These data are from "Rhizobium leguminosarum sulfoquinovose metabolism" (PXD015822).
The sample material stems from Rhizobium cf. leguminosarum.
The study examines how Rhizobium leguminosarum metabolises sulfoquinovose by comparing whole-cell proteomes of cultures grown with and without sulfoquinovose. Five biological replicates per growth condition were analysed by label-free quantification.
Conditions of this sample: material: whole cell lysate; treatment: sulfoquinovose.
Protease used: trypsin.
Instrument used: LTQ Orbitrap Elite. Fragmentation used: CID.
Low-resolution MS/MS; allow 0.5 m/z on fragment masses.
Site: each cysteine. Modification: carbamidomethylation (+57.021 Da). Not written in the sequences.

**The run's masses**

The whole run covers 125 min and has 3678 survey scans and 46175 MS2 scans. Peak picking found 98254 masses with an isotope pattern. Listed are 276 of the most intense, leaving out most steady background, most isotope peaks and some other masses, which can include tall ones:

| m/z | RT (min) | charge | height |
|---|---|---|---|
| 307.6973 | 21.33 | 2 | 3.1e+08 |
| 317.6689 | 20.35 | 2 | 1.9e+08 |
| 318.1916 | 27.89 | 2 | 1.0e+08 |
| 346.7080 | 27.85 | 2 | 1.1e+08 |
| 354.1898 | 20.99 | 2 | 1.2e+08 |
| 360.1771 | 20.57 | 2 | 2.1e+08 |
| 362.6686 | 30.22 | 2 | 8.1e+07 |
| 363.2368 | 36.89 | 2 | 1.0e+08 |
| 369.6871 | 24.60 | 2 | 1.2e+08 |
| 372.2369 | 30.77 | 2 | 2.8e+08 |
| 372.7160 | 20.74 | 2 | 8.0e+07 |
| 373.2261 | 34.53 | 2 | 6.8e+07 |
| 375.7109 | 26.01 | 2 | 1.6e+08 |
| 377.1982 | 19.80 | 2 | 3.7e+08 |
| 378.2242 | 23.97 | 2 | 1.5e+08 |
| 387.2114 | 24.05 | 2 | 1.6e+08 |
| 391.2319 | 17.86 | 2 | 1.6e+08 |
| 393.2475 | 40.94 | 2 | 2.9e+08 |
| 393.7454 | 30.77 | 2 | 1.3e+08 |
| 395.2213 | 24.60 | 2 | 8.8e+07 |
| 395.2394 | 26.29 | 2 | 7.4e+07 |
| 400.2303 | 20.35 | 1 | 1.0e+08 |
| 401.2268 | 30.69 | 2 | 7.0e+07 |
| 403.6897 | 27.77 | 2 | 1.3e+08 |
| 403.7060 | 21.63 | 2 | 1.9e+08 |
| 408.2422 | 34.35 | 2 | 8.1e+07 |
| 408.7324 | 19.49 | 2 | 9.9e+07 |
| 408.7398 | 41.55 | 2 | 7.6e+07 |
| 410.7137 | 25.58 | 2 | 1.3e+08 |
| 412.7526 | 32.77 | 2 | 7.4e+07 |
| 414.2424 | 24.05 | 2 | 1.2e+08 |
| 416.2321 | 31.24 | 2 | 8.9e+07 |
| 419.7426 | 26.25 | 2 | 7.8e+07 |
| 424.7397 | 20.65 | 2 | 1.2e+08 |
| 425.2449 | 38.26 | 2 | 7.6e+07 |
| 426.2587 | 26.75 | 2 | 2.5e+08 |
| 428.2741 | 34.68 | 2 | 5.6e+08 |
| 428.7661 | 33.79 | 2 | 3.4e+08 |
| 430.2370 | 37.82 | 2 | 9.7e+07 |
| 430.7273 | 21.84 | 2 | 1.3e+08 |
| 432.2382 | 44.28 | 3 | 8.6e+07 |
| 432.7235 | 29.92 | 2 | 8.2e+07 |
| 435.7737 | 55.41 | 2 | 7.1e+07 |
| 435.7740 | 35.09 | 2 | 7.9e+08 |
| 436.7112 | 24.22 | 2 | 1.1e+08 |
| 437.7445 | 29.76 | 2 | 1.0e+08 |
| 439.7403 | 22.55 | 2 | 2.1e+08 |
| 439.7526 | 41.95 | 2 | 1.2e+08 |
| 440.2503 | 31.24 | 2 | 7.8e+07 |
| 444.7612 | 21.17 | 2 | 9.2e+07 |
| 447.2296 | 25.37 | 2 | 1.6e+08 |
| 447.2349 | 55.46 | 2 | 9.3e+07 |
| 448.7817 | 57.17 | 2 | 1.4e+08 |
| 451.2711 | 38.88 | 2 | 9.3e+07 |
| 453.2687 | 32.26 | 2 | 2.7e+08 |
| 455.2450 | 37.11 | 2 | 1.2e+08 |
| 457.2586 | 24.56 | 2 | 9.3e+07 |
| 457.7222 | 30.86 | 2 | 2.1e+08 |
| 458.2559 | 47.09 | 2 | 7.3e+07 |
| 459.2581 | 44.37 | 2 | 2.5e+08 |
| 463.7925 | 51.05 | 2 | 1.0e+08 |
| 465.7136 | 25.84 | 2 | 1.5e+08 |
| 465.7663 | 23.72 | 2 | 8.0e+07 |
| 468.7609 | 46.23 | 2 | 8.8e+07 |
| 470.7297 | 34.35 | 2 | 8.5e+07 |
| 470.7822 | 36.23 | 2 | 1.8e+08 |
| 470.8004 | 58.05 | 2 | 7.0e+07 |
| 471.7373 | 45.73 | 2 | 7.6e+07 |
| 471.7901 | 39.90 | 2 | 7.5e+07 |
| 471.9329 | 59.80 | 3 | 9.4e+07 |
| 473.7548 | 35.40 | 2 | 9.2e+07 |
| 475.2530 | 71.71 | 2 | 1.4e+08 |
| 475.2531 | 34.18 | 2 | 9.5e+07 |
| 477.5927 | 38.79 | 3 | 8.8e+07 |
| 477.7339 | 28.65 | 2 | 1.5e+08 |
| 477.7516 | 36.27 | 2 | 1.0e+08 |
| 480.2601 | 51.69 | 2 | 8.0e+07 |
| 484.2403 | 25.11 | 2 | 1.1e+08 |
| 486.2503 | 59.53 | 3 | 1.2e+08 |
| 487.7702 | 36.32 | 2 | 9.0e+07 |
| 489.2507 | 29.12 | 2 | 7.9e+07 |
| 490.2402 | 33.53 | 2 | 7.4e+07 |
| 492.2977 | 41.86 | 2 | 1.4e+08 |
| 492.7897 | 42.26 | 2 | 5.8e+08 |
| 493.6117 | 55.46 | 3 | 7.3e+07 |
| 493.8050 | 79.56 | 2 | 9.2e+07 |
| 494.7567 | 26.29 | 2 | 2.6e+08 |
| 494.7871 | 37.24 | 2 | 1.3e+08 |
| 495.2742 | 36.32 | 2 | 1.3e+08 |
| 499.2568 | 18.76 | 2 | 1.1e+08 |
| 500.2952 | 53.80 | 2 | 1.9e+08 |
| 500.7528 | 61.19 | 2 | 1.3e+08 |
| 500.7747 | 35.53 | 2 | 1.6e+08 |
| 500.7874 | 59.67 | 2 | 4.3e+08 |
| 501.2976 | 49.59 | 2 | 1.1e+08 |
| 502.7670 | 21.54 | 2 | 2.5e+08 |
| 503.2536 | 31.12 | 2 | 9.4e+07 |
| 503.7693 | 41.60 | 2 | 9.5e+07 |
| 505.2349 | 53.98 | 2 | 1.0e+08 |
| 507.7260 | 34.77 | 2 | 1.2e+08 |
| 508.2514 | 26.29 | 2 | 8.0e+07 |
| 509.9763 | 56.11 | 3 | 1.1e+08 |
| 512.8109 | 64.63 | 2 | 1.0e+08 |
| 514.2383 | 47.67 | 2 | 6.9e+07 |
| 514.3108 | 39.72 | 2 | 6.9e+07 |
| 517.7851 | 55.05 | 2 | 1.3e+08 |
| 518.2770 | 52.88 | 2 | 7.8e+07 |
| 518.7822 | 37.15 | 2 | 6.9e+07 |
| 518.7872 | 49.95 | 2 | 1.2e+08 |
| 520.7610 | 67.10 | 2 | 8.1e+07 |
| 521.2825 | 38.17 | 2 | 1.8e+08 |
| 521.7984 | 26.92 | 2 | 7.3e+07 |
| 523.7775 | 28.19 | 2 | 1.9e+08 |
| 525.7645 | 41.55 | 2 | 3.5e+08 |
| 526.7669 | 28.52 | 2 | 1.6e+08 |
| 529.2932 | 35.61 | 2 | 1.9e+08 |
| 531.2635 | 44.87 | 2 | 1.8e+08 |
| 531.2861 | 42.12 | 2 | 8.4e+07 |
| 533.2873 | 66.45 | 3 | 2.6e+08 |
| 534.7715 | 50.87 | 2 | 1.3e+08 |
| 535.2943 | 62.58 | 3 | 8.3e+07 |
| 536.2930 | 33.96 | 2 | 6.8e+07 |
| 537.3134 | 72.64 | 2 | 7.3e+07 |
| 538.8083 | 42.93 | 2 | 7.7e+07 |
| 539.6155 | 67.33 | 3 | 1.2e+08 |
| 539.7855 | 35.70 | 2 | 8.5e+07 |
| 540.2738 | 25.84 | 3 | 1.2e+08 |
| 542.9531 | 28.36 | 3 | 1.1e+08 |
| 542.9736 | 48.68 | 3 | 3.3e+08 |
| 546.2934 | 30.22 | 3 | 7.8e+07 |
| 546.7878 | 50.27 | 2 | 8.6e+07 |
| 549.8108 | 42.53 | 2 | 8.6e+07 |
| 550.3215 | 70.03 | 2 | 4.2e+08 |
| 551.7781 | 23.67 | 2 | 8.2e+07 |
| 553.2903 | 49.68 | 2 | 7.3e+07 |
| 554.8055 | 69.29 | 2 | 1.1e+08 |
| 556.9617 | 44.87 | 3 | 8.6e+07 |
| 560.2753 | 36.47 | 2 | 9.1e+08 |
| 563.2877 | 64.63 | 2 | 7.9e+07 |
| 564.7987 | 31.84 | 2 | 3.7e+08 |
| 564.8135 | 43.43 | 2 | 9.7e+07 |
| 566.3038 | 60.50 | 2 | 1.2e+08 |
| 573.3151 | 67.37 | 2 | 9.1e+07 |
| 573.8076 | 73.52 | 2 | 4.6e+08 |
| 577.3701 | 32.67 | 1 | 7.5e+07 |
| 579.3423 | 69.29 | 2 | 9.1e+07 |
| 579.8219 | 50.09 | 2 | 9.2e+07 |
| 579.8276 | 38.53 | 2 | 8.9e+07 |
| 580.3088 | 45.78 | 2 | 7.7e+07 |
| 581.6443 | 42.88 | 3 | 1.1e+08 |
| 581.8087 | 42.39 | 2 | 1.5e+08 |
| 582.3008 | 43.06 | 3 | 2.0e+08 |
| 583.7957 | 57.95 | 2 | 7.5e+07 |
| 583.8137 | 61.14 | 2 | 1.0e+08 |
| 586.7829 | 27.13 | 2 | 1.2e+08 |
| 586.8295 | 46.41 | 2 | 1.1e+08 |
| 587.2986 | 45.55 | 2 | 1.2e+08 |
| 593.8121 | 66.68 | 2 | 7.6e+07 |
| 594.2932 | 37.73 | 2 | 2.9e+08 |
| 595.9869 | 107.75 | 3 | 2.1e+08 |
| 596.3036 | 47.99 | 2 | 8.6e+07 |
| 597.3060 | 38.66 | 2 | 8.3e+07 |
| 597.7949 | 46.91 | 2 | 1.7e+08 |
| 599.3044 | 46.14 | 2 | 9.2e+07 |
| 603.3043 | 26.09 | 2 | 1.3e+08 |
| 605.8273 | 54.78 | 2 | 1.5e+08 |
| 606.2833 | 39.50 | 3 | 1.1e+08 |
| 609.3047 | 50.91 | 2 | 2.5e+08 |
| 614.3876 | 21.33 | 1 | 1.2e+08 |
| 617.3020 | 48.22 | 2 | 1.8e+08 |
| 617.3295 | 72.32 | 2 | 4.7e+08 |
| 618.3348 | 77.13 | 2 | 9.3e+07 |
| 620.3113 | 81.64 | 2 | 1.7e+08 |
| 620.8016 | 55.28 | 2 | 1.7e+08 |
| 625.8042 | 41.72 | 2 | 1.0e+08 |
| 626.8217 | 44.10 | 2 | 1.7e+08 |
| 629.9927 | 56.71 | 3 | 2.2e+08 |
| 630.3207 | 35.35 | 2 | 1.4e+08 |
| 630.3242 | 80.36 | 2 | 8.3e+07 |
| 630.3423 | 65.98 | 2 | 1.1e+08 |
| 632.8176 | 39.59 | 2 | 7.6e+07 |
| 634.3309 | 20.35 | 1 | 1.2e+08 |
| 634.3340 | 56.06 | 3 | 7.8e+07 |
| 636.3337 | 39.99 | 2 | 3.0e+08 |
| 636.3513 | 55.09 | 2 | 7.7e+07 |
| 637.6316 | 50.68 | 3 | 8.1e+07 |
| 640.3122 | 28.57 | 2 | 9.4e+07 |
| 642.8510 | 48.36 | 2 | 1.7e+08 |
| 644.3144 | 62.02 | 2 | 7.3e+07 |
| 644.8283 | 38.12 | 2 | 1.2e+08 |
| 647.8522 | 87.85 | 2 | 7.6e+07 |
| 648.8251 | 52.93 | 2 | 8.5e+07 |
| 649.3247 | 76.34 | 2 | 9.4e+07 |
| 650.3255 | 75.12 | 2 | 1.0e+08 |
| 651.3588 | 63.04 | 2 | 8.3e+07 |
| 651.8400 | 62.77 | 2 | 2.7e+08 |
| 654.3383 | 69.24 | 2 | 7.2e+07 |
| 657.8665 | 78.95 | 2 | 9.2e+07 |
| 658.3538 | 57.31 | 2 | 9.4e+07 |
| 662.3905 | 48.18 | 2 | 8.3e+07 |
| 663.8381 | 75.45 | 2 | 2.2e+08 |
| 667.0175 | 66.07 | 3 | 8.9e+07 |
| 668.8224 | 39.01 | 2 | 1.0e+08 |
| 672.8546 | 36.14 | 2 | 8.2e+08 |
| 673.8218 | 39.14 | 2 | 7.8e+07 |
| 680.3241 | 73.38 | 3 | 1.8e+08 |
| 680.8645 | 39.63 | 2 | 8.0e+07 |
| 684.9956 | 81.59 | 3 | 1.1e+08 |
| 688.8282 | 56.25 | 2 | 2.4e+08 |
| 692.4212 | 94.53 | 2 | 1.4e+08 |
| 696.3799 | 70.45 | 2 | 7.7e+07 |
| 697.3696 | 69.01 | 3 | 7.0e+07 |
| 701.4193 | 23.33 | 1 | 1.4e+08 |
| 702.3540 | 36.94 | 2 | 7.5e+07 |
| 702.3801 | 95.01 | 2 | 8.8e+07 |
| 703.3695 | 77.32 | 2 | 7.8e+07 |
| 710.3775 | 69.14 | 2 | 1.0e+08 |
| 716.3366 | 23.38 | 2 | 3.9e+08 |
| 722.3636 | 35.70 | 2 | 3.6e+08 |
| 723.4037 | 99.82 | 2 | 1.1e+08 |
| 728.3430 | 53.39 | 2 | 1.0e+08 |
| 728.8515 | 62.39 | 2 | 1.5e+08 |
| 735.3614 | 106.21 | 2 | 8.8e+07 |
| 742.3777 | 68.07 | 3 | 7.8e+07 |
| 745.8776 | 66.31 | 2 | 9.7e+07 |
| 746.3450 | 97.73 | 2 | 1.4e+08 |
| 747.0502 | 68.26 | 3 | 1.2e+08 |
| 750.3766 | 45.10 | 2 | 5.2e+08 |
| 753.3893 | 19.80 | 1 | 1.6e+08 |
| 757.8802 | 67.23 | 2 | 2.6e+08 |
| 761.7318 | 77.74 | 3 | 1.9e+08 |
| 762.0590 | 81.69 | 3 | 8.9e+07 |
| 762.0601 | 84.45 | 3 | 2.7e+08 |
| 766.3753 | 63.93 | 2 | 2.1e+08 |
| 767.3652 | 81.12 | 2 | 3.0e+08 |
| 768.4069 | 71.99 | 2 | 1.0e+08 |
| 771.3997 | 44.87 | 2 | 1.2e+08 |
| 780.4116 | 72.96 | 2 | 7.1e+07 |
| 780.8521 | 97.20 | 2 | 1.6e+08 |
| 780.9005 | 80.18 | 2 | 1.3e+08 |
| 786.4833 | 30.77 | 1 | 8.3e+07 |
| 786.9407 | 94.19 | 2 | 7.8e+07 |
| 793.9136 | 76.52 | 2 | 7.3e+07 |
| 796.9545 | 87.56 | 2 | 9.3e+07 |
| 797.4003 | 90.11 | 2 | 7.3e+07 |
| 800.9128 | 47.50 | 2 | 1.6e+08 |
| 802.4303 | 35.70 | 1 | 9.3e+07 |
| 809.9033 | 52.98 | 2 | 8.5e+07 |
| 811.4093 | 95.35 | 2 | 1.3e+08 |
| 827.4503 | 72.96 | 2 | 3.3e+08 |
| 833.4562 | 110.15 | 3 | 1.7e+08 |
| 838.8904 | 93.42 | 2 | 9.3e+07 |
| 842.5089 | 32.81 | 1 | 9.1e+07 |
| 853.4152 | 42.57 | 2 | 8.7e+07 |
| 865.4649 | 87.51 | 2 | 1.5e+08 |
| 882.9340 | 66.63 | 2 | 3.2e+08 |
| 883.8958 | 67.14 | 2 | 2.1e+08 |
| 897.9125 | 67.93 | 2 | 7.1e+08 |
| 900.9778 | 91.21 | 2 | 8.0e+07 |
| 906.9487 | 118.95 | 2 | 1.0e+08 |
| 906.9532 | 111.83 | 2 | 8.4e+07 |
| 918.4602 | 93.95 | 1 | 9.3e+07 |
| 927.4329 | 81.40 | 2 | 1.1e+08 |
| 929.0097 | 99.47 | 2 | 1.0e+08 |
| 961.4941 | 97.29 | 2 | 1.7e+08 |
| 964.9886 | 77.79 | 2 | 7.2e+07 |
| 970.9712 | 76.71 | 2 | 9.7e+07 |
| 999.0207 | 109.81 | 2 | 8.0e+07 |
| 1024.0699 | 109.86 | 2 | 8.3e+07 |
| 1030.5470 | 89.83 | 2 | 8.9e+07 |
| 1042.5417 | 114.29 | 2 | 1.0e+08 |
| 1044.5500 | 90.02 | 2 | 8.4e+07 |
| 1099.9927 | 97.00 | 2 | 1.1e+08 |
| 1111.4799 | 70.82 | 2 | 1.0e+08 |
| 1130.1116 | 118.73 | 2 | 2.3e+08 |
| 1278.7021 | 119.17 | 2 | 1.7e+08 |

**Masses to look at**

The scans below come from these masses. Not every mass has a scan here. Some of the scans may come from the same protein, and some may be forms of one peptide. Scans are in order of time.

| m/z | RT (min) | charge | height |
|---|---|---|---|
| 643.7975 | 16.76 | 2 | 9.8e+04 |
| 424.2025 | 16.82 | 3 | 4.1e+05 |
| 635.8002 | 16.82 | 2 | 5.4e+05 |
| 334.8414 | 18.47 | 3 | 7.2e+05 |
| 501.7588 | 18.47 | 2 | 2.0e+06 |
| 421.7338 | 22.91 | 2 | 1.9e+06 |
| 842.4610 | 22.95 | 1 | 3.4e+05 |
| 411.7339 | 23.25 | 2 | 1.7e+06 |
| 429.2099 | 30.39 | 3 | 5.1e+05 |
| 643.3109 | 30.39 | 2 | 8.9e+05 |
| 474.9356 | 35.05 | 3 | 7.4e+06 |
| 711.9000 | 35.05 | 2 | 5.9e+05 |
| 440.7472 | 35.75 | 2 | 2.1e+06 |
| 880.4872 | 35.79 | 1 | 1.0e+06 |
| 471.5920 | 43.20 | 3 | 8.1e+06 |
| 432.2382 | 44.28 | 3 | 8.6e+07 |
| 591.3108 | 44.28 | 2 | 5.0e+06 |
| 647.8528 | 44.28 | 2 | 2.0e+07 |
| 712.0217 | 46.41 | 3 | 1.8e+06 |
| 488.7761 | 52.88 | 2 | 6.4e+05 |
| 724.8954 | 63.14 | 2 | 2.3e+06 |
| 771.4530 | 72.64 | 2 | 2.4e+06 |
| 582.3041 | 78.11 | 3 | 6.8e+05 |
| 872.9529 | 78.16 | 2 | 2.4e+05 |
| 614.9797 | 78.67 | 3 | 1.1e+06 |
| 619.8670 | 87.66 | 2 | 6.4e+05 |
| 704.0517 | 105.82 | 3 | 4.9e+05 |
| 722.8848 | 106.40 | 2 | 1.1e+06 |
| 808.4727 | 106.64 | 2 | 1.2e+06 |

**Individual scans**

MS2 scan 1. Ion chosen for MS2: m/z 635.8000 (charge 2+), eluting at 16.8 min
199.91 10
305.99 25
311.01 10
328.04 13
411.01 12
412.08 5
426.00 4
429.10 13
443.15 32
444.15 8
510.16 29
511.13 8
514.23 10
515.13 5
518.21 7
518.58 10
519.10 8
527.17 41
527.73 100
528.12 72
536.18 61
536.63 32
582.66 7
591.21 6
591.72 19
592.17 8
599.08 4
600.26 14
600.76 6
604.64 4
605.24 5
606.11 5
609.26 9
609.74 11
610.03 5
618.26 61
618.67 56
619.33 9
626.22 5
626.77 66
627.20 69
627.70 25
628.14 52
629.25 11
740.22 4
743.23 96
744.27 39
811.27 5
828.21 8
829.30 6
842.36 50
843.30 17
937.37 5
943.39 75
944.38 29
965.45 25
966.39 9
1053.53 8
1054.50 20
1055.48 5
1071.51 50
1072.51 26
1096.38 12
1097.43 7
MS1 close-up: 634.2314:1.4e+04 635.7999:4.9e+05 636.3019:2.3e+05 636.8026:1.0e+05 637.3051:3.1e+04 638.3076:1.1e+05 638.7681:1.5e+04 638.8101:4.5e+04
Plausible peptides:
1. AQQTVDNAHMR 0.99
Source protein: Inositol monophosphatase (CUJ84_Chr000562, A0A2K9YYB6, Rhizobium leguminosarum)
What each peak is: 199.91 (b2); 305.99 (y2); 311.01 (b3-NH3); 328.04 (b3); 411.01 (b4-H2O); 426.00 (y3-NH3); 429.10 (b4); 443.15 (y3); 444.15 (y3+i); 510.16 (b5-H2O); 511.13 (b5-H2O+i); 514.23 (y4); 515.13 (y4+i); 528.12 (b5); 536.18 (y9^2); 591.21 (y10-H2O^2); 600.26 (y10^2); 626.22 (b6-NH3); 626.77 (parent-H2O^2); 740.22 (b7-NH3); 743.23 (y6); 744.27 (y6+i); 811.27 (b8-NH3); 828.21 (b8); 842.36 (y7); 843.30 (y7+i); 937.37 (a9); 943.39 (y8); 944.38 (y8+i); 965.45 (b9); 966.39 (b9+i); 1053.53 (y9-H2O); 1054.50 (y9-NH3); 1055.48 (y9-NH3+i); 1071.51 (y9); 1072.51 (y9+i); 1096.38 (b10); 1097.43 (b10+i)

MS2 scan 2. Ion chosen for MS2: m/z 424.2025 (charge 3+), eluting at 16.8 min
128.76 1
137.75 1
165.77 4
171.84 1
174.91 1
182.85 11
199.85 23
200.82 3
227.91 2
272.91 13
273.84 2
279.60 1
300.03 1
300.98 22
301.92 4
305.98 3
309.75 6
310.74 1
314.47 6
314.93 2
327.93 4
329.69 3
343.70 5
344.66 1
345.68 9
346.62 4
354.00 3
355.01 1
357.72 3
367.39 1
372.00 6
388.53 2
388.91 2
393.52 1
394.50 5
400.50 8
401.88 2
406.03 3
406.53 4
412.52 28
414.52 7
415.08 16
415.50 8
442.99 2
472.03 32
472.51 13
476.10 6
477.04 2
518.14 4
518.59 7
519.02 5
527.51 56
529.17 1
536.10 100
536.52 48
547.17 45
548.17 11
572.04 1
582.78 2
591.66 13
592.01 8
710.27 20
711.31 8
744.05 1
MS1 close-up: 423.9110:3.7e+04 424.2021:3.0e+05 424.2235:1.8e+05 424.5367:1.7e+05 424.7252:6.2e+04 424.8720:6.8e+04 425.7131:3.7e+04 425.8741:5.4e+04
Plausible peptides:
1. AQQTVDNAHMR 0.95
Source protein: Inositol monophosphatase (CUJ84_Chr000562, A0A2K9YYB6, Rhizobium leguminosarum)
What each peak is: 199.85 (b2); 415.08 (b8^2); 472.03 (y8^2); 536.10 (y9^2)

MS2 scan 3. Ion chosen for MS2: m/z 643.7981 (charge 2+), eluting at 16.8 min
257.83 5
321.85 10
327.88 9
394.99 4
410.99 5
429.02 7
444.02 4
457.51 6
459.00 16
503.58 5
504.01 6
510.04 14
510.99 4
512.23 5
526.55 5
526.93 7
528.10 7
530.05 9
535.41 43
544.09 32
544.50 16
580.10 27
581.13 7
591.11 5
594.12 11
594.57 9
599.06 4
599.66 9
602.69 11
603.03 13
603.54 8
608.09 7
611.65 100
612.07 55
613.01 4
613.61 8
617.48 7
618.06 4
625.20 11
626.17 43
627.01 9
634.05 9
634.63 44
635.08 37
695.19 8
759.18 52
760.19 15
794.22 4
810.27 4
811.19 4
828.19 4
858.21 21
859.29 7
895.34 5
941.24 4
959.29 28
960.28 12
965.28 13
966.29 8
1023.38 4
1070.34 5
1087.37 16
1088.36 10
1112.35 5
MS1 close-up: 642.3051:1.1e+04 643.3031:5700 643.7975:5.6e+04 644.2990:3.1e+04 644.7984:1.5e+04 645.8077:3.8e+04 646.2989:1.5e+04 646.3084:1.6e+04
Against scan 1, the neutral mass is about 16.00 Da heavier. The peaks in common include scan 1's b3, b4, b5, b8 and b9. Shifted by that mass: that scan's b10 to 1112.35, y3 to 459.00, y4 to 530.05, y6 to 759.18, y7 to 858.21.
Plausible peptides:
1. AQQTVDNAHM[Oxidation]R 0.99
Source protein: Inositol monophosphatase (CUJ84_Chr000562, A0A2K9YYB6, Rhizobium leguminosarum)
What each peak is: 327.88 (b3); 410.99 (b4-H2O); 429.02 (b4); 459.00 (y3); 510.04 (b5-H2O); 510.99 (b5-H2O+i); 528.10 (b5); 530.05 (y4); 544.09 (y9^2); 608.09 (y10^2); 625.20 (b6-H2O); 626.17 (b6-NH3); 627.01 (b6-NH3+i); 634.63 (parent-H2O^2); 759.18 (y6); 760.19 (y6+i); 810.27 (b8-H2O); 811.19 (b8-NH3); 828.19 (b8); 858.21 (y7); 859.29 (y7+i); 941.24 (y8-H2O); 959.29 (y8); 960.28 (y8+i); 965.28 (b9); 966.29 (b9+i); 1070.34 (y9-NH3); 1087.37 (y9); 1088.36 (y9+i); 1112.35 (b10)

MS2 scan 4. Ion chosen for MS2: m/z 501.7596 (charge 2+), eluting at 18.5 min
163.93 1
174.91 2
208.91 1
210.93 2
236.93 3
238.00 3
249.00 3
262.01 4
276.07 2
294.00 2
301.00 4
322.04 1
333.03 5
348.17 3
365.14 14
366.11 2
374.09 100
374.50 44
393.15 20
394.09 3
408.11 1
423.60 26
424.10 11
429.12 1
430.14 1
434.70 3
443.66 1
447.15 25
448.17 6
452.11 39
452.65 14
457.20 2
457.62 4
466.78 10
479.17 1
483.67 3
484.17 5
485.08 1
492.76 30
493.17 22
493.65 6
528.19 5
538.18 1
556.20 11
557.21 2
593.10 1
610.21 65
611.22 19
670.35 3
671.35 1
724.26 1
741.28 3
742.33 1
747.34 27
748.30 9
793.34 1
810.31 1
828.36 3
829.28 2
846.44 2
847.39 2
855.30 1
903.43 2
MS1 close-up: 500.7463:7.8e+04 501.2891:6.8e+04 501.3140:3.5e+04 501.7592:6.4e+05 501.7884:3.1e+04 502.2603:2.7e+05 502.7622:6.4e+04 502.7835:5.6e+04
Plausible peptides:
1. VGVHYNASR 0.99
Source protein: Oxidoreductase (A4U53_32480, A0A179BCR0, Rhizobium leguminosarum)
What each peak is: 174.91 (y1); 262.01 (y2); 333.03 (y3); 365.14 (a4 or y6-H2O^2); 374.09 (y6^2); 393.15 (b4); 394.09 (b4+i); 423.60 (y7^2); 447.15 (y4); 448.17 (y4+i); 452.11 (y8^2); 492.76 (parent-H2O^2); 528.19 (a5); 556.20 (b5); 557.21 (b5+i); 610.21 (y5); 611.22 (y5+i); 670.35 (b6); 671.35 (b6+i); 741.28 (b7); 742.33 (b7+i); 747.34 (y6); 748.30 (y6+i)

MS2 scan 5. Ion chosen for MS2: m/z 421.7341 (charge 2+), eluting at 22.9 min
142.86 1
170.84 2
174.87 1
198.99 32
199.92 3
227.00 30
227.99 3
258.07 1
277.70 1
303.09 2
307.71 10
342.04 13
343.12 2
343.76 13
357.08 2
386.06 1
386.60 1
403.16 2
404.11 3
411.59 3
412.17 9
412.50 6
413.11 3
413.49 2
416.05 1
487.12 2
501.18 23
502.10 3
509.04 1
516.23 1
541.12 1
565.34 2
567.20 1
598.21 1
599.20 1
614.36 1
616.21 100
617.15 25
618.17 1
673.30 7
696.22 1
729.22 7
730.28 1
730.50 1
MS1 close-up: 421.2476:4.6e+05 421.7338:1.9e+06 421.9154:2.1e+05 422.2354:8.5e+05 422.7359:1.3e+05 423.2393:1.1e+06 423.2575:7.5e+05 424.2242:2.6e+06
Plausible peptides:
1. LLDPQEK 0.99
Source protein: Inositol monophosphatase (CUJ84_Chr000562, A0A2K9YYB6, Rhizobium leguminosarum)
What each peak is: 198.99 (a2); 227.00 (b2); 342.04 (b3); 404.11 (y3); 501.18 (y4); 502.10 (y4+i); 616.21 (y5); 617.15 (y5+i); 729.22 (y6); 730.28 (y6+i)

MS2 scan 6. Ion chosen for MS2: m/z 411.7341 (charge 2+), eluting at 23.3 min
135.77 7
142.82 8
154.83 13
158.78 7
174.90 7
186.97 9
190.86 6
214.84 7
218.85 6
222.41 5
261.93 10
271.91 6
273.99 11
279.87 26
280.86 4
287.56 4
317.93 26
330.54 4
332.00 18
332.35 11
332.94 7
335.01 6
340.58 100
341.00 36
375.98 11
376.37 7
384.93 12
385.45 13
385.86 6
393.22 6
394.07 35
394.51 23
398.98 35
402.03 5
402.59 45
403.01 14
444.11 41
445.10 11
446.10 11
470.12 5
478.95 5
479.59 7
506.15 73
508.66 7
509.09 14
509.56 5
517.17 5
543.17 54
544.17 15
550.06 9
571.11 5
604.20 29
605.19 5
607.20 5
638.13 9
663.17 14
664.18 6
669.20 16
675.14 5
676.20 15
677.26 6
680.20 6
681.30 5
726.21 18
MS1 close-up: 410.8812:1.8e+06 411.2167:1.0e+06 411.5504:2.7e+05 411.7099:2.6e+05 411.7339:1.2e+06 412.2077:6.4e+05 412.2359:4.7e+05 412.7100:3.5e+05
Plausible peptides:
1. AAHPWLK 0.90
Source protein: Oxidoreductase (A4U53_32480, A0A179BCR0, Rhizobium leguminosarum)
What each peak is: 142.82 (b2); 261.93 (b3-H2O); 279.87 (b3); 340.58 (y5^2); 402.59 (parent-H2O^2); 446.10 (y3); 543.17 (y4); 544.17 (y4+i); 663.17 (y5-NH3); 664.18 (y5-NH3+i); 676.20 (b6); 677.26 (b6+i); 680.20 (y5)

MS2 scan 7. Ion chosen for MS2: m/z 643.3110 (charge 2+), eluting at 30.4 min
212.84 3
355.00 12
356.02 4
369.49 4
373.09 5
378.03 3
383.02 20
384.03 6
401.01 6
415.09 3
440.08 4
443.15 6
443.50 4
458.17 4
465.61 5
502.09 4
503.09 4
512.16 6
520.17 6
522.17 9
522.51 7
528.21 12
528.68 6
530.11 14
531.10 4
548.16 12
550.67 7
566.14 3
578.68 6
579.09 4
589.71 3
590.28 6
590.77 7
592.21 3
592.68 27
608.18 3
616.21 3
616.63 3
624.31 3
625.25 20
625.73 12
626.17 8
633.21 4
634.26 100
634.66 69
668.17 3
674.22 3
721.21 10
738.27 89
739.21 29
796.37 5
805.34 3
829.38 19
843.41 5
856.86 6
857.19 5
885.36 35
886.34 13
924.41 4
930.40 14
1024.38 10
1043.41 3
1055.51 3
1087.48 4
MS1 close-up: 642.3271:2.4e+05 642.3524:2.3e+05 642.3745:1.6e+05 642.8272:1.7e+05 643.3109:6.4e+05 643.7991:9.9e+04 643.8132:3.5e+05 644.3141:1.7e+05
Plausible peptides:
1. ETGLFPEEHAR 0.85
2. none of these 0.15
Source protein: Hexapeptide transferase (A4A59_19355, A0A154IIE9, Rhizobium leguminosarum)
What each peak is: 373.09 (a4); 383.02 (y3 or b4-H2O); 401.01 (b4); 512.16 (y4); 528.21 (y9^2); 530.11 (b5-H2O); 531.10 (b5-H2O+i); 548.16 (b5); 634.26 (parent-H2O^2); 721.21 (y6-NH3); 738.27 (y6); 739.21 (y6+i); 885.36 (y7); 886.34 (y7+i); 1055.51 (y9)

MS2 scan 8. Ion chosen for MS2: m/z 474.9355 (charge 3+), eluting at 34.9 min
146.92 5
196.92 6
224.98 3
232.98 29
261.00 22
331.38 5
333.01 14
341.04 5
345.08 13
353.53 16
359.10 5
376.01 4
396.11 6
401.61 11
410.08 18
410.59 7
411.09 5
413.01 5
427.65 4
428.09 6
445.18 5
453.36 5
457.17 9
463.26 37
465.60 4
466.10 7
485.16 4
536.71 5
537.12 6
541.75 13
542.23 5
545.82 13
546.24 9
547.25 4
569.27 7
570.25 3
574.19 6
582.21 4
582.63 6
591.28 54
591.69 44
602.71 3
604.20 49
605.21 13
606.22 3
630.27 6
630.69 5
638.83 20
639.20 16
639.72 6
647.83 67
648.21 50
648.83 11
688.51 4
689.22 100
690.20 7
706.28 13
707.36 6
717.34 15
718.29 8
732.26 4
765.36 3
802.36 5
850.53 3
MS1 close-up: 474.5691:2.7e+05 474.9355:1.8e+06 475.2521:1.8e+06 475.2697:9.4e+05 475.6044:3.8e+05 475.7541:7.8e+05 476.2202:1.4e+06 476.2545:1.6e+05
Plausible peptides:
1. KIVIDHLGVDADK 0.99
Source protein: Acyl carrier protein AcpP (acpP, Q9RG22, Rhizobium leguminosarum)
What each peak is: 146.92 (y1); 333.01 (y3); 341.04 (b3); 345.08 (b6-NH3^2 or b6-H2O^2); 353.53 (b6^2); 359.10 (y7^2); 401.61 (b7-NH3^2 or b7-H2O^2); 410.08 (b7^2); 427.65 (y8^2); 485.16 (y9^2); 541.75 (y10^2); 545.82 (b10^2); 569.27 (b5); 570.25 (b5+i); 591.28 (y11^2); 604.20 (y6); 605.21 (y6+i); 638.83 (b12^2 or y12-H2O^2); 647.83 (y12^2); 706.28 (b6); 707.36 (b6+i); 717.34 (y7); 718.29 (y7+i)

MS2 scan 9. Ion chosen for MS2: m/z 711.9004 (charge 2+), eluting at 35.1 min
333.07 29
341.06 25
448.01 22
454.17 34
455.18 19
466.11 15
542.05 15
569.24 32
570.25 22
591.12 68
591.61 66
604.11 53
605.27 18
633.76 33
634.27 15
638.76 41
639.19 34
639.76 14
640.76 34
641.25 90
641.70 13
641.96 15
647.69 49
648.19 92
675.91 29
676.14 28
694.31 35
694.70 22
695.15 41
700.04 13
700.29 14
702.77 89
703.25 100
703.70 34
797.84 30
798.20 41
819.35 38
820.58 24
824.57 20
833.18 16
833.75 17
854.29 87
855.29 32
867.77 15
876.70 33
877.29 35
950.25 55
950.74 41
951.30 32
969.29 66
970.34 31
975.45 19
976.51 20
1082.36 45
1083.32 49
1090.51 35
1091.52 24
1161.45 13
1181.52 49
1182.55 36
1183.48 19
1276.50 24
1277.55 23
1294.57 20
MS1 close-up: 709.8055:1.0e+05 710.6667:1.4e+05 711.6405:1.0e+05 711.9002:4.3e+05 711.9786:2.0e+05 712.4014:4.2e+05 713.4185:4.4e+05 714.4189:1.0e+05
Same neutral mass as scan 8, at another charge and at about the same time. Recurring here: that scan's b3, b5, y3, y6, y11^2 and y12^2.
Plausible peptides:
1. KIVIDHLGVDADK 0.99
Source protein: Acyl carrier protein AcpP (acpP, Q9RG22, Rhizobium leguminosarum)
What each peak is: 333.07 (y3); 341.06 (b3); 448.01 (y4); 454.17 (b4); 569.24 (b5); 591.12 (y11^2); 604.11 (y6); 605.27 (y6+i); 648.19 (y12^2); 700.29 (y7-NH3); 702.77 (parent-H2O^2); 819.35 (b7); 854.29 (y8); 855.29 (y8+i); 969.29 (y9); 970.34 (y9+i); 975.45 (b9); 1082.36 (y10); 1090.51 (b10); 1091.52 (b10+i); 1161.45 (b11); 1181.52 (y11); 1182.55 (y11+i); 1276.50 (b12); 1294.57 (y12)

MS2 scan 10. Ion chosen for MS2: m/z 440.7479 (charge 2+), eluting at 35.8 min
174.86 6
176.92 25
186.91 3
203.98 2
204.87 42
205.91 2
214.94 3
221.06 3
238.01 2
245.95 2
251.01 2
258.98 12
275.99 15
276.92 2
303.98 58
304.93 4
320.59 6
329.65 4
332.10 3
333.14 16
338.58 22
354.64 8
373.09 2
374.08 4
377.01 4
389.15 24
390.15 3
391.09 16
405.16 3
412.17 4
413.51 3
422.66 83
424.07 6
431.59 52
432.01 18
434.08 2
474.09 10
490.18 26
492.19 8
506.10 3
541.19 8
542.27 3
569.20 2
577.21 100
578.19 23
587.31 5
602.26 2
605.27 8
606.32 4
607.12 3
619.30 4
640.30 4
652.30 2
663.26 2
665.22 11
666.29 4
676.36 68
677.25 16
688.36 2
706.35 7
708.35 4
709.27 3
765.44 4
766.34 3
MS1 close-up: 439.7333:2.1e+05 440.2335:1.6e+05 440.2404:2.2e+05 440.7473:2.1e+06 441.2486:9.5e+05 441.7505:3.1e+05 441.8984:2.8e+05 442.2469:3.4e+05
Plausible peptides:
1. GFVSTITR 0.99
Source protein: Oxidoreductase (A4U53_32480, A0A179BCR0, Rhizobium leguminosarum)
What each peak is: 176.92 (a2); 186.91 (b2-H2O); 204.87 (b2); 258.98 (y2-NH3); 275.99 (y2 or a3); 303.98 (b3); 338.58 (y6^2); 373.09 (b4-H2O); 389.15 (y3); 390.15 (y3+i); 391.09 (b4); 431.59 (parent-H2O^2); 474.09 (b5-H2O); 490.18 (y4); 492.19 (b5); 577.21 (y5); 578.19 (y5+i); 587.31 (b6-H2O); 605.27 (b6); 606.32 (b6+i); 676.36 (y6); 677.25 (y6+i); 688.36 (b7-H2O); 706.35 (b7)

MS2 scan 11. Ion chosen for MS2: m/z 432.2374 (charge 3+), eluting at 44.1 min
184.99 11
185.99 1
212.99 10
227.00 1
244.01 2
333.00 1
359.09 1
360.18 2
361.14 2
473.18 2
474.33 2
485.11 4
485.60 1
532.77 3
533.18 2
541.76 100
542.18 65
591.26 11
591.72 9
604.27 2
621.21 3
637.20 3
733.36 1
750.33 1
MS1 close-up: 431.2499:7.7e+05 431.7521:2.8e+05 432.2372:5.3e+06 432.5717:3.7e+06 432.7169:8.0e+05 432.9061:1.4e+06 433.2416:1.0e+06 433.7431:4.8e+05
Against scan 8, this peptide measures about 128.09 Da lighter. Shared peaks include that scan's y9^2, y10^2 and y11^2. Shifted by that mass: that scan's b3 to 212.99 (b2 here).
Plausible peptides:
1. IVIDHLGVDADK 0.99
Source protein: Acyl carrier protein AcpP (acpP, Q9RG22, Rhizobium leguminosarum)
What each peak is: 184.99 (a2); 212.99 (b2); 485.11 (y9^2); 532.77 (y10-H2O^2); 541.76 (y10^2); 591.26 (y11^2)

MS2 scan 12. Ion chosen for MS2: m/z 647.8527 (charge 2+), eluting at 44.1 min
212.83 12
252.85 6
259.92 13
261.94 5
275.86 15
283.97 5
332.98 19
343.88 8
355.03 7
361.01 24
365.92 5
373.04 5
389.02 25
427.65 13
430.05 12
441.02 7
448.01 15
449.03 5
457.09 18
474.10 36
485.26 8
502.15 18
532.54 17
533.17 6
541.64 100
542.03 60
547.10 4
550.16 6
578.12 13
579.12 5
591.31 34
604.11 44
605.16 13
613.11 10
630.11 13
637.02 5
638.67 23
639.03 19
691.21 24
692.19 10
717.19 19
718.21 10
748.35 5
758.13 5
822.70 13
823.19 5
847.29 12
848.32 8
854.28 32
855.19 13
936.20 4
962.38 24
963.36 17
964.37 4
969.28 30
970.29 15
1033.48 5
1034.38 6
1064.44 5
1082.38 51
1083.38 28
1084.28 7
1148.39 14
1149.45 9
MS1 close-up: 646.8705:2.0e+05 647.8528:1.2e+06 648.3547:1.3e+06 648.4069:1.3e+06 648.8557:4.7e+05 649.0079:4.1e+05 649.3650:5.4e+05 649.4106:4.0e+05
The same neutral mass as scan 11, at another charge and at about the same time. Recurring here: that scan's y9^2, y10^2 and y11^2.
Plausible peptides:
1. IVIDHLGVDADK 0.99
Source protein: Acyl carrier protein AcpP (acpP, Q9RG22, Rhizobium leguminosarum)
What each peak is: 261.94 (y2); 332.98 (y3); 427.65 (y8^2); 430.05 (y4-H2O); 441.02 (b4); 448.01 (y4); 449.03 (y4+i); 485.26 (y9^2); 541.64 (y10^2); 547.10 (y5); 550.16 (a5); 578.12 (b5); 579.12 (b5+i); 591.31 (y11^2); 604.11 (y6); 605.16 (y6+i); 638.67 (parent-H2O^2); 691.21 (b6); 692.19 (b6+i); 717.19 (y7); 718.21 (y7+i); 748.35 (b7); 847.29 (b8); 848.32 (b8+i); 854.28 (y8); 855.19 (y8+i); 962.38 (b9); 963.36 (b9+i); 969.28 (y9); 970.29 (y9+i); 1033.48 (b10); 1064.44 (y10-H2O); 1082.38 (y10); 1083.38 (y10+i); 1148.39 (b11); 1149.45 (b11+i)

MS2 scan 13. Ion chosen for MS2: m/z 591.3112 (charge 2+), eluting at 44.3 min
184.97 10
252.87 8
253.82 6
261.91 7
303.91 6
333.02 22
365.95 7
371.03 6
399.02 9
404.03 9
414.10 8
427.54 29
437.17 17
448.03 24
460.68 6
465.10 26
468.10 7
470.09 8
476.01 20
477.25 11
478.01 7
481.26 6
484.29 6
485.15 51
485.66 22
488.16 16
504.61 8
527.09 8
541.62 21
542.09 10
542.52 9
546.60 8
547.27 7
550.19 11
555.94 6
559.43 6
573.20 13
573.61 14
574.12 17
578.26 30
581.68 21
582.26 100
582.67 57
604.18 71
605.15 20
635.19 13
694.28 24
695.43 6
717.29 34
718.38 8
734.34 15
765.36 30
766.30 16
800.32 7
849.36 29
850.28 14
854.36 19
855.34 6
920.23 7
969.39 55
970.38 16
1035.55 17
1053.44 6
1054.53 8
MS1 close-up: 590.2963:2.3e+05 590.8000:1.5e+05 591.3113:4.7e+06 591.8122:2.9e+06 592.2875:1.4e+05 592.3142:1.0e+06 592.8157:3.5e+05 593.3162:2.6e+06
Compared with scan 12, this peptide measures about 113.08 Da lighter. The two peak together, so the shorter may have broken off the longer in the ion source. Recurring here: that scan's y5, y6, y7, y8, y8^2, y9, y9^2 and y10^2. Shifted by that mass: that scan's b5 to 465.10 (b4 here), b6 to 578.26 (b5 here), b7 to 635.19 (b6 here), b8 to 734.34 (b7 here), b9 to 849.36 (b8 here).
Plausible peptides:
1. VIDHLGVDADK 0.99
Source protein: Acyl carrier protein AcpP (acpP, Q9RG22, Rhizobium leguminosarum)
What each peak is: 261.91 (y2); 333.02 (y3); 427.54 (y8^2); 437.17 (a4); 448.03 (y4); 460.68 (b9^2); 465.10 (b4); 485.15 (y9^2); 541.62 (y10^2); 547.27 (y5); 578.26 (b5); 582.26 (parent-H2O^2); 604.18 (y6); 605.15 (y6+i); 635.19 (b6); 717.29 (y7); 718.38 (y7+i); 734.34 (b7); 849.36 (b8); 850.28 (b8+i); 854.36 (y8); 855.34 (y8+i); 969.39 (y9); 970.38 (y9+i); 1035.55 (b10)

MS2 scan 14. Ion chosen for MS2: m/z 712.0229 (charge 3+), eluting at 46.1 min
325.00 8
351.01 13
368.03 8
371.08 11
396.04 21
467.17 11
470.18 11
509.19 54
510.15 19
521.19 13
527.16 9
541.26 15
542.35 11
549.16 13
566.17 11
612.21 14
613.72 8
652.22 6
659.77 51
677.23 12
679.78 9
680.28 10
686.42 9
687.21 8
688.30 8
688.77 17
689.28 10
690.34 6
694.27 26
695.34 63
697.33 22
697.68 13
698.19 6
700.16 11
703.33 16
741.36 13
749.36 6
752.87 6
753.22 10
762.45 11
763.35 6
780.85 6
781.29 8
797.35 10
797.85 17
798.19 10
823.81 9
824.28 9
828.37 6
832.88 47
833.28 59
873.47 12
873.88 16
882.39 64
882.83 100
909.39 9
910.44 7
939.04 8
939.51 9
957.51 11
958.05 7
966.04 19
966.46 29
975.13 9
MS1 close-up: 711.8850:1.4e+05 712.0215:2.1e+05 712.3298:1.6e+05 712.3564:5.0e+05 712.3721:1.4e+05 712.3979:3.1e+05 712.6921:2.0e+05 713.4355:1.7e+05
Plausible peptides: not identified

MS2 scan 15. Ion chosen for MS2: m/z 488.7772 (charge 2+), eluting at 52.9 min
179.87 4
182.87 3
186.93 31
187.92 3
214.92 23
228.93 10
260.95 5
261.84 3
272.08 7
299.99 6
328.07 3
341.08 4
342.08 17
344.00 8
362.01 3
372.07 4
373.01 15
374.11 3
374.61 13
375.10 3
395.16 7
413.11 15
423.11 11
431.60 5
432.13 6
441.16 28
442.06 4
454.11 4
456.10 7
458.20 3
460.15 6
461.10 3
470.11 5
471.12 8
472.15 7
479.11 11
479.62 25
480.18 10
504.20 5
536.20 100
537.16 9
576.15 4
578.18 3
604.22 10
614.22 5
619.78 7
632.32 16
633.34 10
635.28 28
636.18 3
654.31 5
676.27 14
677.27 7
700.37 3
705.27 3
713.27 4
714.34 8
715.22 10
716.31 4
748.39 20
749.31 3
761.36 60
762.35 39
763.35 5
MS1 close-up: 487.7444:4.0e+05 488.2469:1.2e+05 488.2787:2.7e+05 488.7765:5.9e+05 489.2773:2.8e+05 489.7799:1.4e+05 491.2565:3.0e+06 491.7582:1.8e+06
Plausible peptides:
1. LDLVYTPR 0.99
Source protein: Precorrin-3B C(17)-methyltransferase (A4A59_31855, A0A154IAJ5, Rhizobium leguminosarum)
What each peak is: 228.93 (b2); 272.08 (y2); 342.08 (b3); 373.01 (y3); 374.11 (y3+i); 374.61 (y6^2); 423.11 (b4-H2O); 441.16 (b4); 442.06 (b4+i); 479.62 (parent-H2O^2); 536.20 (y4); 537.16 (y4+i); 604.22 (b5); 635.28 (y5); 636.18 (y5+i); 705.27 (b6); 748.39 (y6); 749.31 (y6+i)

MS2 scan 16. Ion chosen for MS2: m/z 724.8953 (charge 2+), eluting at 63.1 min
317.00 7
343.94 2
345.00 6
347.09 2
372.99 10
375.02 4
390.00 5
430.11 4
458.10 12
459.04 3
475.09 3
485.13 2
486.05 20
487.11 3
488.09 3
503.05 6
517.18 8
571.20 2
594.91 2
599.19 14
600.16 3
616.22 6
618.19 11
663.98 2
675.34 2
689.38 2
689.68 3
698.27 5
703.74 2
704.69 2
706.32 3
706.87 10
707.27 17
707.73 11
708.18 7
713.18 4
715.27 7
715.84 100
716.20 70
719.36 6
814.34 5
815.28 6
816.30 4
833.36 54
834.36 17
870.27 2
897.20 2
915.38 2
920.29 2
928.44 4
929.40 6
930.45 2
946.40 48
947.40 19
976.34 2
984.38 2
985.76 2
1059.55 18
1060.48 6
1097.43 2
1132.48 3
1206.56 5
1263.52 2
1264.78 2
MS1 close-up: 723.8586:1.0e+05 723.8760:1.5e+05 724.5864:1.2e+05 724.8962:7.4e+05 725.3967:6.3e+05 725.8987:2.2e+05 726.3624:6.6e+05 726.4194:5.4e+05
Plausible peptides:
1. QGGFIINTTSIAAR 0.99
Source protein: Oxidoreductase (A4U53_32480, A0A179BCR0, Rhizobium leguminosarum)
What each peak is: 317.00 (y3); 372.99 (b4-NH3); 390.00 (b4); 430.11 (y4); 475.09 (a5); 485.13 (b5-H2O); 486.05 (b5-NH3); 487.11 (b5-NH3+i); 503.05 (b5); 517.18 (y5); 599.19 (b6-NH3); 616.22 (b6); 618.19 (y6); 713.18 (b7-NH3); 715.84 (parent-H2O^2); 719.36 (y7); 814.34 (b8-NH3); 815.28 (y8-H2O); 833.36 (y8); 834.36 (y8+i); 915.38 (b9-NH3); 928.44 (y9-H2O); 929.40 (y9-NH3); 930.45 (y9-NH3+i); 946.40 (y9); 947.40 (y9+i); 1059.55 (y10); 1060.48 (y10+i); 1132.48 (b11); 1206.56 (y11); 1263.52 (y12)

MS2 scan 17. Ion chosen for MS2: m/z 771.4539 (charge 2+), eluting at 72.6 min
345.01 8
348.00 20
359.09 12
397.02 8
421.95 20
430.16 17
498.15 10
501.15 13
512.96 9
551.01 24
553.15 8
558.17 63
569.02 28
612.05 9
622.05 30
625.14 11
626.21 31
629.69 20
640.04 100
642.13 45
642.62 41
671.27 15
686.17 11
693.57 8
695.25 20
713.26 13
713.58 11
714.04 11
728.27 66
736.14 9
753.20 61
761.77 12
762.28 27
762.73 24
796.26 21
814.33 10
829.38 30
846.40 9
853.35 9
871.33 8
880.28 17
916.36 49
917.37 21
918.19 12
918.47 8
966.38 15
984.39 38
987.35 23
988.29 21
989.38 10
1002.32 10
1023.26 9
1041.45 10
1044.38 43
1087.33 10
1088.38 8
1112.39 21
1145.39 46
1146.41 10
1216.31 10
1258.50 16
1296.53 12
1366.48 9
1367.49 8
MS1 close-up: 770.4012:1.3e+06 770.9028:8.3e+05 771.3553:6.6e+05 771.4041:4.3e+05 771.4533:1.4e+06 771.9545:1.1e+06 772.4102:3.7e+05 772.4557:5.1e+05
Plausible peptides:
1. AVLITGASTGIGAALAR 0.99
Source protein: Oxidoreductase (A4U53_32480, A0A179BCR0, Rhizobium leguminosarum)
What each peak is: 359.09 (y3); 397.02 (b4); 430.16 (y4); 498.15 (b5); 501.15 (y5); 558.17 (y6); 626.21 (b7); 629.69 (y14^2); 671.27 (y7); 695.25 (b8-H2O); 713.26 (b8); 728.27 (y8); 762.28 (parent-H2O^2); 796.26 (b9-H2O); 814.33 (b9); 829.38 (y9); 853.35 (b10-H2O); 871.33 (b10); 916.36 (y10); 917.37 (y10+i); 966.38 (b11-H2O); 984.39 (b11); 987.35 (y11); 1041.45 (b12); 1044.38 (y12); 1112.39 (b13); 1145.39 (y13); 1146.41 (y13+i); 1258.50 (y14); 1296.53 (b15)

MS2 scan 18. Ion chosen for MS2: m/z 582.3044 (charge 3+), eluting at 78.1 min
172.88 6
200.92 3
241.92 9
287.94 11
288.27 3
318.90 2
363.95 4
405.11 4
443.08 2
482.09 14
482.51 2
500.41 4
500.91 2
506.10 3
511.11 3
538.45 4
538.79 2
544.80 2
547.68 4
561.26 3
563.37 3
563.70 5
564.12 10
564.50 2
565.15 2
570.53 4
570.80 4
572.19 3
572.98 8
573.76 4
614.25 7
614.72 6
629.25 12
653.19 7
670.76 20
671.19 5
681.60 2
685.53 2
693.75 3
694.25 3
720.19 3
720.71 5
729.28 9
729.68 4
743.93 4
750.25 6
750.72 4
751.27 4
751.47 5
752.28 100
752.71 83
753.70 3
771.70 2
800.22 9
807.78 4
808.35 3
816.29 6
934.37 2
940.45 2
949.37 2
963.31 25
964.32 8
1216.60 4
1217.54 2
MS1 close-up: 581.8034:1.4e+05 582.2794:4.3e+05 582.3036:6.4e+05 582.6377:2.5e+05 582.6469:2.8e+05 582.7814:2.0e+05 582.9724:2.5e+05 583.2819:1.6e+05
Plausible peptides:
1. LQYLTWEHIASDLR 0.99
Source protein: Hexapeptide transferase (A4A59_19355, A0A154IIE9, Rhizobium leguminosarum)
What each peak is: 241.92 (b2); 287.94 (y2); 405.11 (b3); 561.26 (y5); 564.12 (y9^2); 614.25 (y10^2); 670.76 (y11^2); 729.28 (b12^2); 752.28 (y12^2); 934.37 (b7); 940.45 (y8)

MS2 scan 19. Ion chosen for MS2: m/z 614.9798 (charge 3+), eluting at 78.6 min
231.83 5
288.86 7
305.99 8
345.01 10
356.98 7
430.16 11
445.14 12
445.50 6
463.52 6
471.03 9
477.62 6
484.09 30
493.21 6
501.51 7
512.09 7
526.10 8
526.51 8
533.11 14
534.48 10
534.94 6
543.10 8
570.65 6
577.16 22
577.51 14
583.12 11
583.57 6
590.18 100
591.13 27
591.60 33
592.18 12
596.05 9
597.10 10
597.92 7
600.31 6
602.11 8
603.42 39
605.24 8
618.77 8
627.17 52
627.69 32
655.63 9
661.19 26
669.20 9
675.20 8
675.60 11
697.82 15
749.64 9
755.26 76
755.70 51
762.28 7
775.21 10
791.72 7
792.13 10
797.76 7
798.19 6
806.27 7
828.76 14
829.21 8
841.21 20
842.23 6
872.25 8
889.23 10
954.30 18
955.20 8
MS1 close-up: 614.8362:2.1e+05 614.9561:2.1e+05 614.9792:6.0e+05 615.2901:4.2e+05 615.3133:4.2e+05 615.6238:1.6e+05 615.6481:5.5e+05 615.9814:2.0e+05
Plausible peptides:
1. TFGHLDGLINNAGGMLGR 0.99
Source protein: Oxidoreductase (A4U53_32480, A0A179BCR0, Rhizobium leguminosarum)
What each peak is: 305.99 (b3); 345.01 (y3); 445.14 (y9^2); 477.62 (b9^2); 501.51 (y10^2); 533.11 (y5); 534.48 (b10^2); 590.18 (y6); 591.13 (y6+i); 591.60 (b11^2); 627.17 (b12^2); 655.63 (b13^2); 661.19 (y7); 675.20 (b14-H2O^2); 749.64 (b15^2); 775.21 (y8); 806.27 (b16^2); 841.21 (b8); 842.23 (b8+i); 872.25 (y9-NH3); 889.23 (y9); 954.30 (b9); 955.20 (b9+i)

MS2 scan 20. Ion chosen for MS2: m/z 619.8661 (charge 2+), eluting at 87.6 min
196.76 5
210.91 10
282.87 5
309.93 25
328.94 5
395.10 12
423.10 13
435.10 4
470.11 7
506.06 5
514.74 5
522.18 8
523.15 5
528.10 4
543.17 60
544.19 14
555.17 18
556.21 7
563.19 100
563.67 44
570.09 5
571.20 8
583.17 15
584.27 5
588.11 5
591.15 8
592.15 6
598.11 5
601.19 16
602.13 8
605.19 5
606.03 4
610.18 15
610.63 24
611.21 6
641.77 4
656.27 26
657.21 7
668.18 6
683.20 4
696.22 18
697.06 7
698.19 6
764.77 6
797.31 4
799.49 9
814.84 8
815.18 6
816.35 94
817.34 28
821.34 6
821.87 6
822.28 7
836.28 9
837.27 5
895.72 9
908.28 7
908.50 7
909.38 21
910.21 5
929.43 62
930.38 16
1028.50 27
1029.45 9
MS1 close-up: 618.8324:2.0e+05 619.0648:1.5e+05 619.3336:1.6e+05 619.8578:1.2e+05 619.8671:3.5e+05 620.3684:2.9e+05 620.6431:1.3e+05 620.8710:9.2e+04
Plausible peptides:
1. LPVICLPGLTR 0.50
2. LPVLCLPGLTR 0.50
Leucine and isoleucine cannot be told apart here.
Source protein: Hydrolase (A4U53_38145, A0A179BYZ8, Rhizobium leguminosarum)
What each peak is for the leading candidate: 210.91 (b2); 309.93 (b3); 395.10 (a4); 423.10 (b4); 514.74 (y9^2); 543.17 (y5); 544.19 (y5+i); 563.19 (y10^2); 583.17 (b5); 584.27 (b5+i); 610.63 (parent-H2O^2); 656.27 (y6); 657.21 (y6+i); 696.22 (b6); 697.06 (b6+i); 816.35 (y7); 817.34 (y7+i); 929.43 (y8); 930.38 (y8+i); 1028.50 (y9); 1029.45 (y9+i)

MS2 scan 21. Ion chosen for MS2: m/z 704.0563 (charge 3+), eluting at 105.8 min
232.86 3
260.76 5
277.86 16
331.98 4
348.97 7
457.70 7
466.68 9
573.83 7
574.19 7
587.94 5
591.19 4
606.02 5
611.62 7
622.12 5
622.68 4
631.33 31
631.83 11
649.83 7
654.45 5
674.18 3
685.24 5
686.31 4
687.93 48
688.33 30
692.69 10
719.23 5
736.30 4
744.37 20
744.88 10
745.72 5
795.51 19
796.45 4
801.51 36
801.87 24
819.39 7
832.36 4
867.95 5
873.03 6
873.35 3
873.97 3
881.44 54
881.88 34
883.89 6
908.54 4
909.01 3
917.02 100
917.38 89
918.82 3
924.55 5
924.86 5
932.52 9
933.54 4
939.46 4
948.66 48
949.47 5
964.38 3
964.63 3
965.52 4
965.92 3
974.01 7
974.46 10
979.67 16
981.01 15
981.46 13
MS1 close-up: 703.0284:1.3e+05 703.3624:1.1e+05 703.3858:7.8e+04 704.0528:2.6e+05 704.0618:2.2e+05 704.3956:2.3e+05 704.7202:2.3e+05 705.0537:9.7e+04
Plausible peptides:
1. YNACNLLDTIHPLLLIAR 0.99
Source protein: Hexapeptide transferase (A4A59_19355, A0A154IIE9, Rhizobium leguminosarum)
What each peak is: 277.86 (b2); 348.97 (b3); 466.68 (y8^2); 573.83 (y10^2); 631.33 (y11^2); 687.93 (y12^2); 719.23 (b6-NH3); 736.30 (b6); 744.37 (y13^2); 795.51 (y7); 796.45 (y7+i); 801.51 (y14^2); 881.44 (y15^2); 917.02 (y16^2); 932.52 (y8); 933.54 (y8+i); 964.38 (b8); 974.46 (y17^2)

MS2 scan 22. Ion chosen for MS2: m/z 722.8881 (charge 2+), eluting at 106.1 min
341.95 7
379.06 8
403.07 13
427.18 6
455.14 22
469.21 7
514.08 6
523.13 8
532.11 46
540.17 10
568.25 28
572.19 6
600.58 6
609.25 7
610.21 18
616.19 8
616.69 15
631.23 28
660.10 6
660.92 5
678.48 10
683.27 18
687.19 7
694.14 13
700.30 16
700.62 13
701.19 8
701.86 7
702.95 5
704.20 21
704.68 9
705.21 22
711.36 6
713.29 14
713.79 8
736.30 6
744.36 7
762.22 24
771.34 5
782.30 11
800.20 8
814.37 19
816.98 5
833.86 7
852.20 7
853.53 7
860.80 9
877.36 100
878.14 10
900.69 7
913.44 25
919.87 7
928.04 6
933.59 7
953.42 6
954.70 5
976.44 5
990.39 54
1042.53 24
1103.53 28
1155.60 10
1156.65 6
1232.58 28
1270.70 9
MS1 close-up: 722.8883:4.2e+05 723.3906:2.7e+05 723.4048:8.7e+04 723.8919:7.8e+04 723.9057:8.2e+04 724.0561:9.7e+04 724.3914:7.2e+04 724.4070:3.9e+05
Plausible peptides:
1. VLELLDMVELDR 0.50
2. IVELLDMVELDR 0.50
The evidence is split between these peptides.
Source protein: ABC transporter ATP-binding protein (ELI19_20795, A0ABD7PXC0, Rhizobium leguminosarum), if the peptide is right
What each peak is for the leading candidate: 341.95 (b3); 403.07 (y3); 427.18 (a4); 455.14 (b4); 514.08 (y4-H2O); 532.11 (y4); 568.25 (b5); 616.69 (y10^2); 631.23 (y5); 683.27 (b6); 713.79 (parent-H2O^2); 744.36 (y6-H2O); 762.22 (y6); 814.37 (b7); 877.36 (y7); 913.44 (b8); 990.39 (y8); 1042.53 (b9); 1103.53 (y9); 1155.60 (b10); 1156.65 (b10+i); 1232.58 (y10); 1270.70 (b11)

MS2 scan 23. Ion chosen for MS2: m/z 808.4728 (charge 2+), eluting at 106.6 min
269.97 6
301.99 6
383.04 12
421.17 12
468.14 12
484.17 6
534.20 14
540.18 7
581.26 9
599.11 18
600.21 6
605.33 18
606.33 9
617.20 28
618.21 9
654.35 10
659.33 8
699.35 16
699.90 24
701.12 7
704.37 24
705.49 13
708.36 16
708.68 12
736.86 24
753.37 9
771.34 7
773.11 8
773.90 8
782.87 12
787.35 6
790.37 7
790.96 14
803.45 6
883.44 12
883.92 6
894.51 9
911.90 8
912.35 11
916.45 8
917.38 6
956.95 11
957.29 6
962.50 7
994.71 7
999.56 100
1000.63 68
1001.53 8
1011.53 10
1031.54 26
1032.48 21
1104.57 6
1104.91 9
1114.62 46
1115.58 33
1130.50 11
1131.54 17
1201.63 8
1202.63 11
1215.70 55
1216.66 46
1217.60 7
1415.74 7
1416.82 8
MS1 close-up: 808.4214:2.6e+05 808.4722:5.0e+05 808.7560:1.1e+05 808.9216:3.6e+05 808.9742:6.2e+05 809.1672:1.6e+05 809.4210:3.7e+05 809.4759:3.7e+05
Plausible peptides: no reliable match

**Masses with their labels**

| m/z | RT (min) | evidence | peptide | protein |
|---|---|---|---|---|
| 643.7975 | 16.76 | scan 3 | AQQTVDNAHM[Oxidation]R | Inositol monophosphatase (A0A2K9YYB6) |
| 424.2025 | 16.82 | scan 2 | AQQTVDNAHMR | Inositol monophosphatase (A0A2K9YYB6) |
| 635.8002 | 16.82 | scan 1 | AQQTVDNAHMR | Inositol monophosphatase (A0A2K9YYB6) |
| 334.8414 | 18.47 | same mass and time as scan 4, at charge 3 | VGVHYNASR | Oxidoreductase (A0A179BCR0) |
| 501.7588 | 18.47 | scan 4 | VGVHYNASR | Oxidoreductase (A0A179BCR0) |
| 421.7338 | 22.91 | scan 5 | LLDPQEK | Inositol monophosphatase (A0A2K9YYB6) |
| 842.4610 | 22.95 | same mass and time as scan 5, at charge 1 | LLDPQEK | Inositol monophosphatase (A0A2K9YYB6) |
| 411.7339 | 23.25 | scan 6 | AAHPWLK | Oxidoreductase (A0A179BCR0) |
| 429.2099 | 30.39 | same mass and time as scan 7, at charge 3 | ETGLFPEEHAR | Hexapeptide transferase (A0A154IIE9) |
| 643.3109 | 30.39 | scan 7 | ETGLFPEEHAR | Hexapeptide transferase (A0A154IIE9) |
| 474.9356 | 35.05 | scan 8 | KIVIDHLGVDADK | acpP |
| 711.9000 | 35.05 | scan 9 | KIVIDHLGVDADK | acpP |
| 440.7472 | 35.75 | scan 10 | GFVSTITR | Oxidoreductase (A0A179BCR0) |
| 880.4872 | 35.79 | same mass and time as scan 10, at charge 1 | GFVSTITR | Oxidoreductase (A0A179BCR0) |
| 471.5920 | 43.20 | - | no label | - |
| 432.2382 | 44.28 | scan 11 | IVIDHLGVDADK | acpP |
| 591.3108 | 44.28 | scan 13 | VIDHLGVDADK | acpP |
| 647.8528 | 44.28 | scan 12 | IVIDHLGVDADK | acpP |
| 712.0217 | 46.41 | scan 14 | no label | - |
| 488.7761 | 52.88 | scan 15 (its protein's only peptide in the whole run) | LDLVYTPR | Precorrin-3B C(17)-methyltransferase (A0A154IAJ5) (rests on one peptide) |
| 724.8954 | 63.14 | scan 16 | QGGFIINTTSIAAR | Oxidoreductase (A0A179BCR0) |
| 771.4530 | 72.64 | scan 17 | AVLITGASTGIGAALAR | Oxidoreductase (A0A179BCR0) |
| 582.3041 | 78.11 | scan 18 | LQYLTWEHIASDLR | Hexapeptide transferase (A0A154IIE9) |
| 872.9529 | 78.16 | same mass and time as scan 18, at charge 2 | LQYLTWEHIASDLR | Hexapeptide transferase (A0A154IIE9) |
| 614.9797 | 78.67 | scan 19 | TFGHLDGLINNAGGMLGR | Oxidoreductase (A0A179BCR0) |
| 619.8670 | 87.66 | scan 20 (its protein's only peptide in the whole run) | LPVICLPGLTR (I or L uncertain) | Hydrolase (A0A179BYZ8) (rests on one peptide) |
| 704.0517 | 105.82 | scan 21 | YNACNLLDTIHPLLLIAR | Hexapeptide transferase (A0A154IIE9) |
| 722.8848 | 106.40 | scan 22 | VLELLDMVELDR (only a guess) | ABC transporter ATP-binding protein (A0ABD7PXC0), if the peptide is right |
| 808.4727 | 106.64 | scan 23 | no label | - |

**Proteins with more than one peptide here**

- Scans 1, 2, 3 and 5: 2 peptides of Inositol monophosphatase (CUJ84_Chr000562, A0A2K9YYB6, Rhizobium leguminosarum). These scans cover residues 53-63 and 72-78 of its 82 residues.
- Scans 4, 6, 10, 16, 17 and 19: 6 peptides of Oxidoreductase (A4U53_32480, A0A179BCR0, Rhizobium leguminosarum). These scans cover residues 20-36, 45-53, 93-110, 138-144, 146-159 and 174-181 of its 264 residues.
- Scans 7, 18 and 21: 3 peptides of Hexapeptide transferase (A4A59_19355, A0A154IIE9, Rhizobium leguminosarum). These scans cover residues 20-33, 285-295 and 453-470 of its 550 residues.
- Scans 8, 9, 11, 12 and 13: 3 peptides of Acyl carrier protein AcpP (acpP, Q9RG22, Rhizobium leguminosarum). These scans cover residues 10-22 of its 78 residues.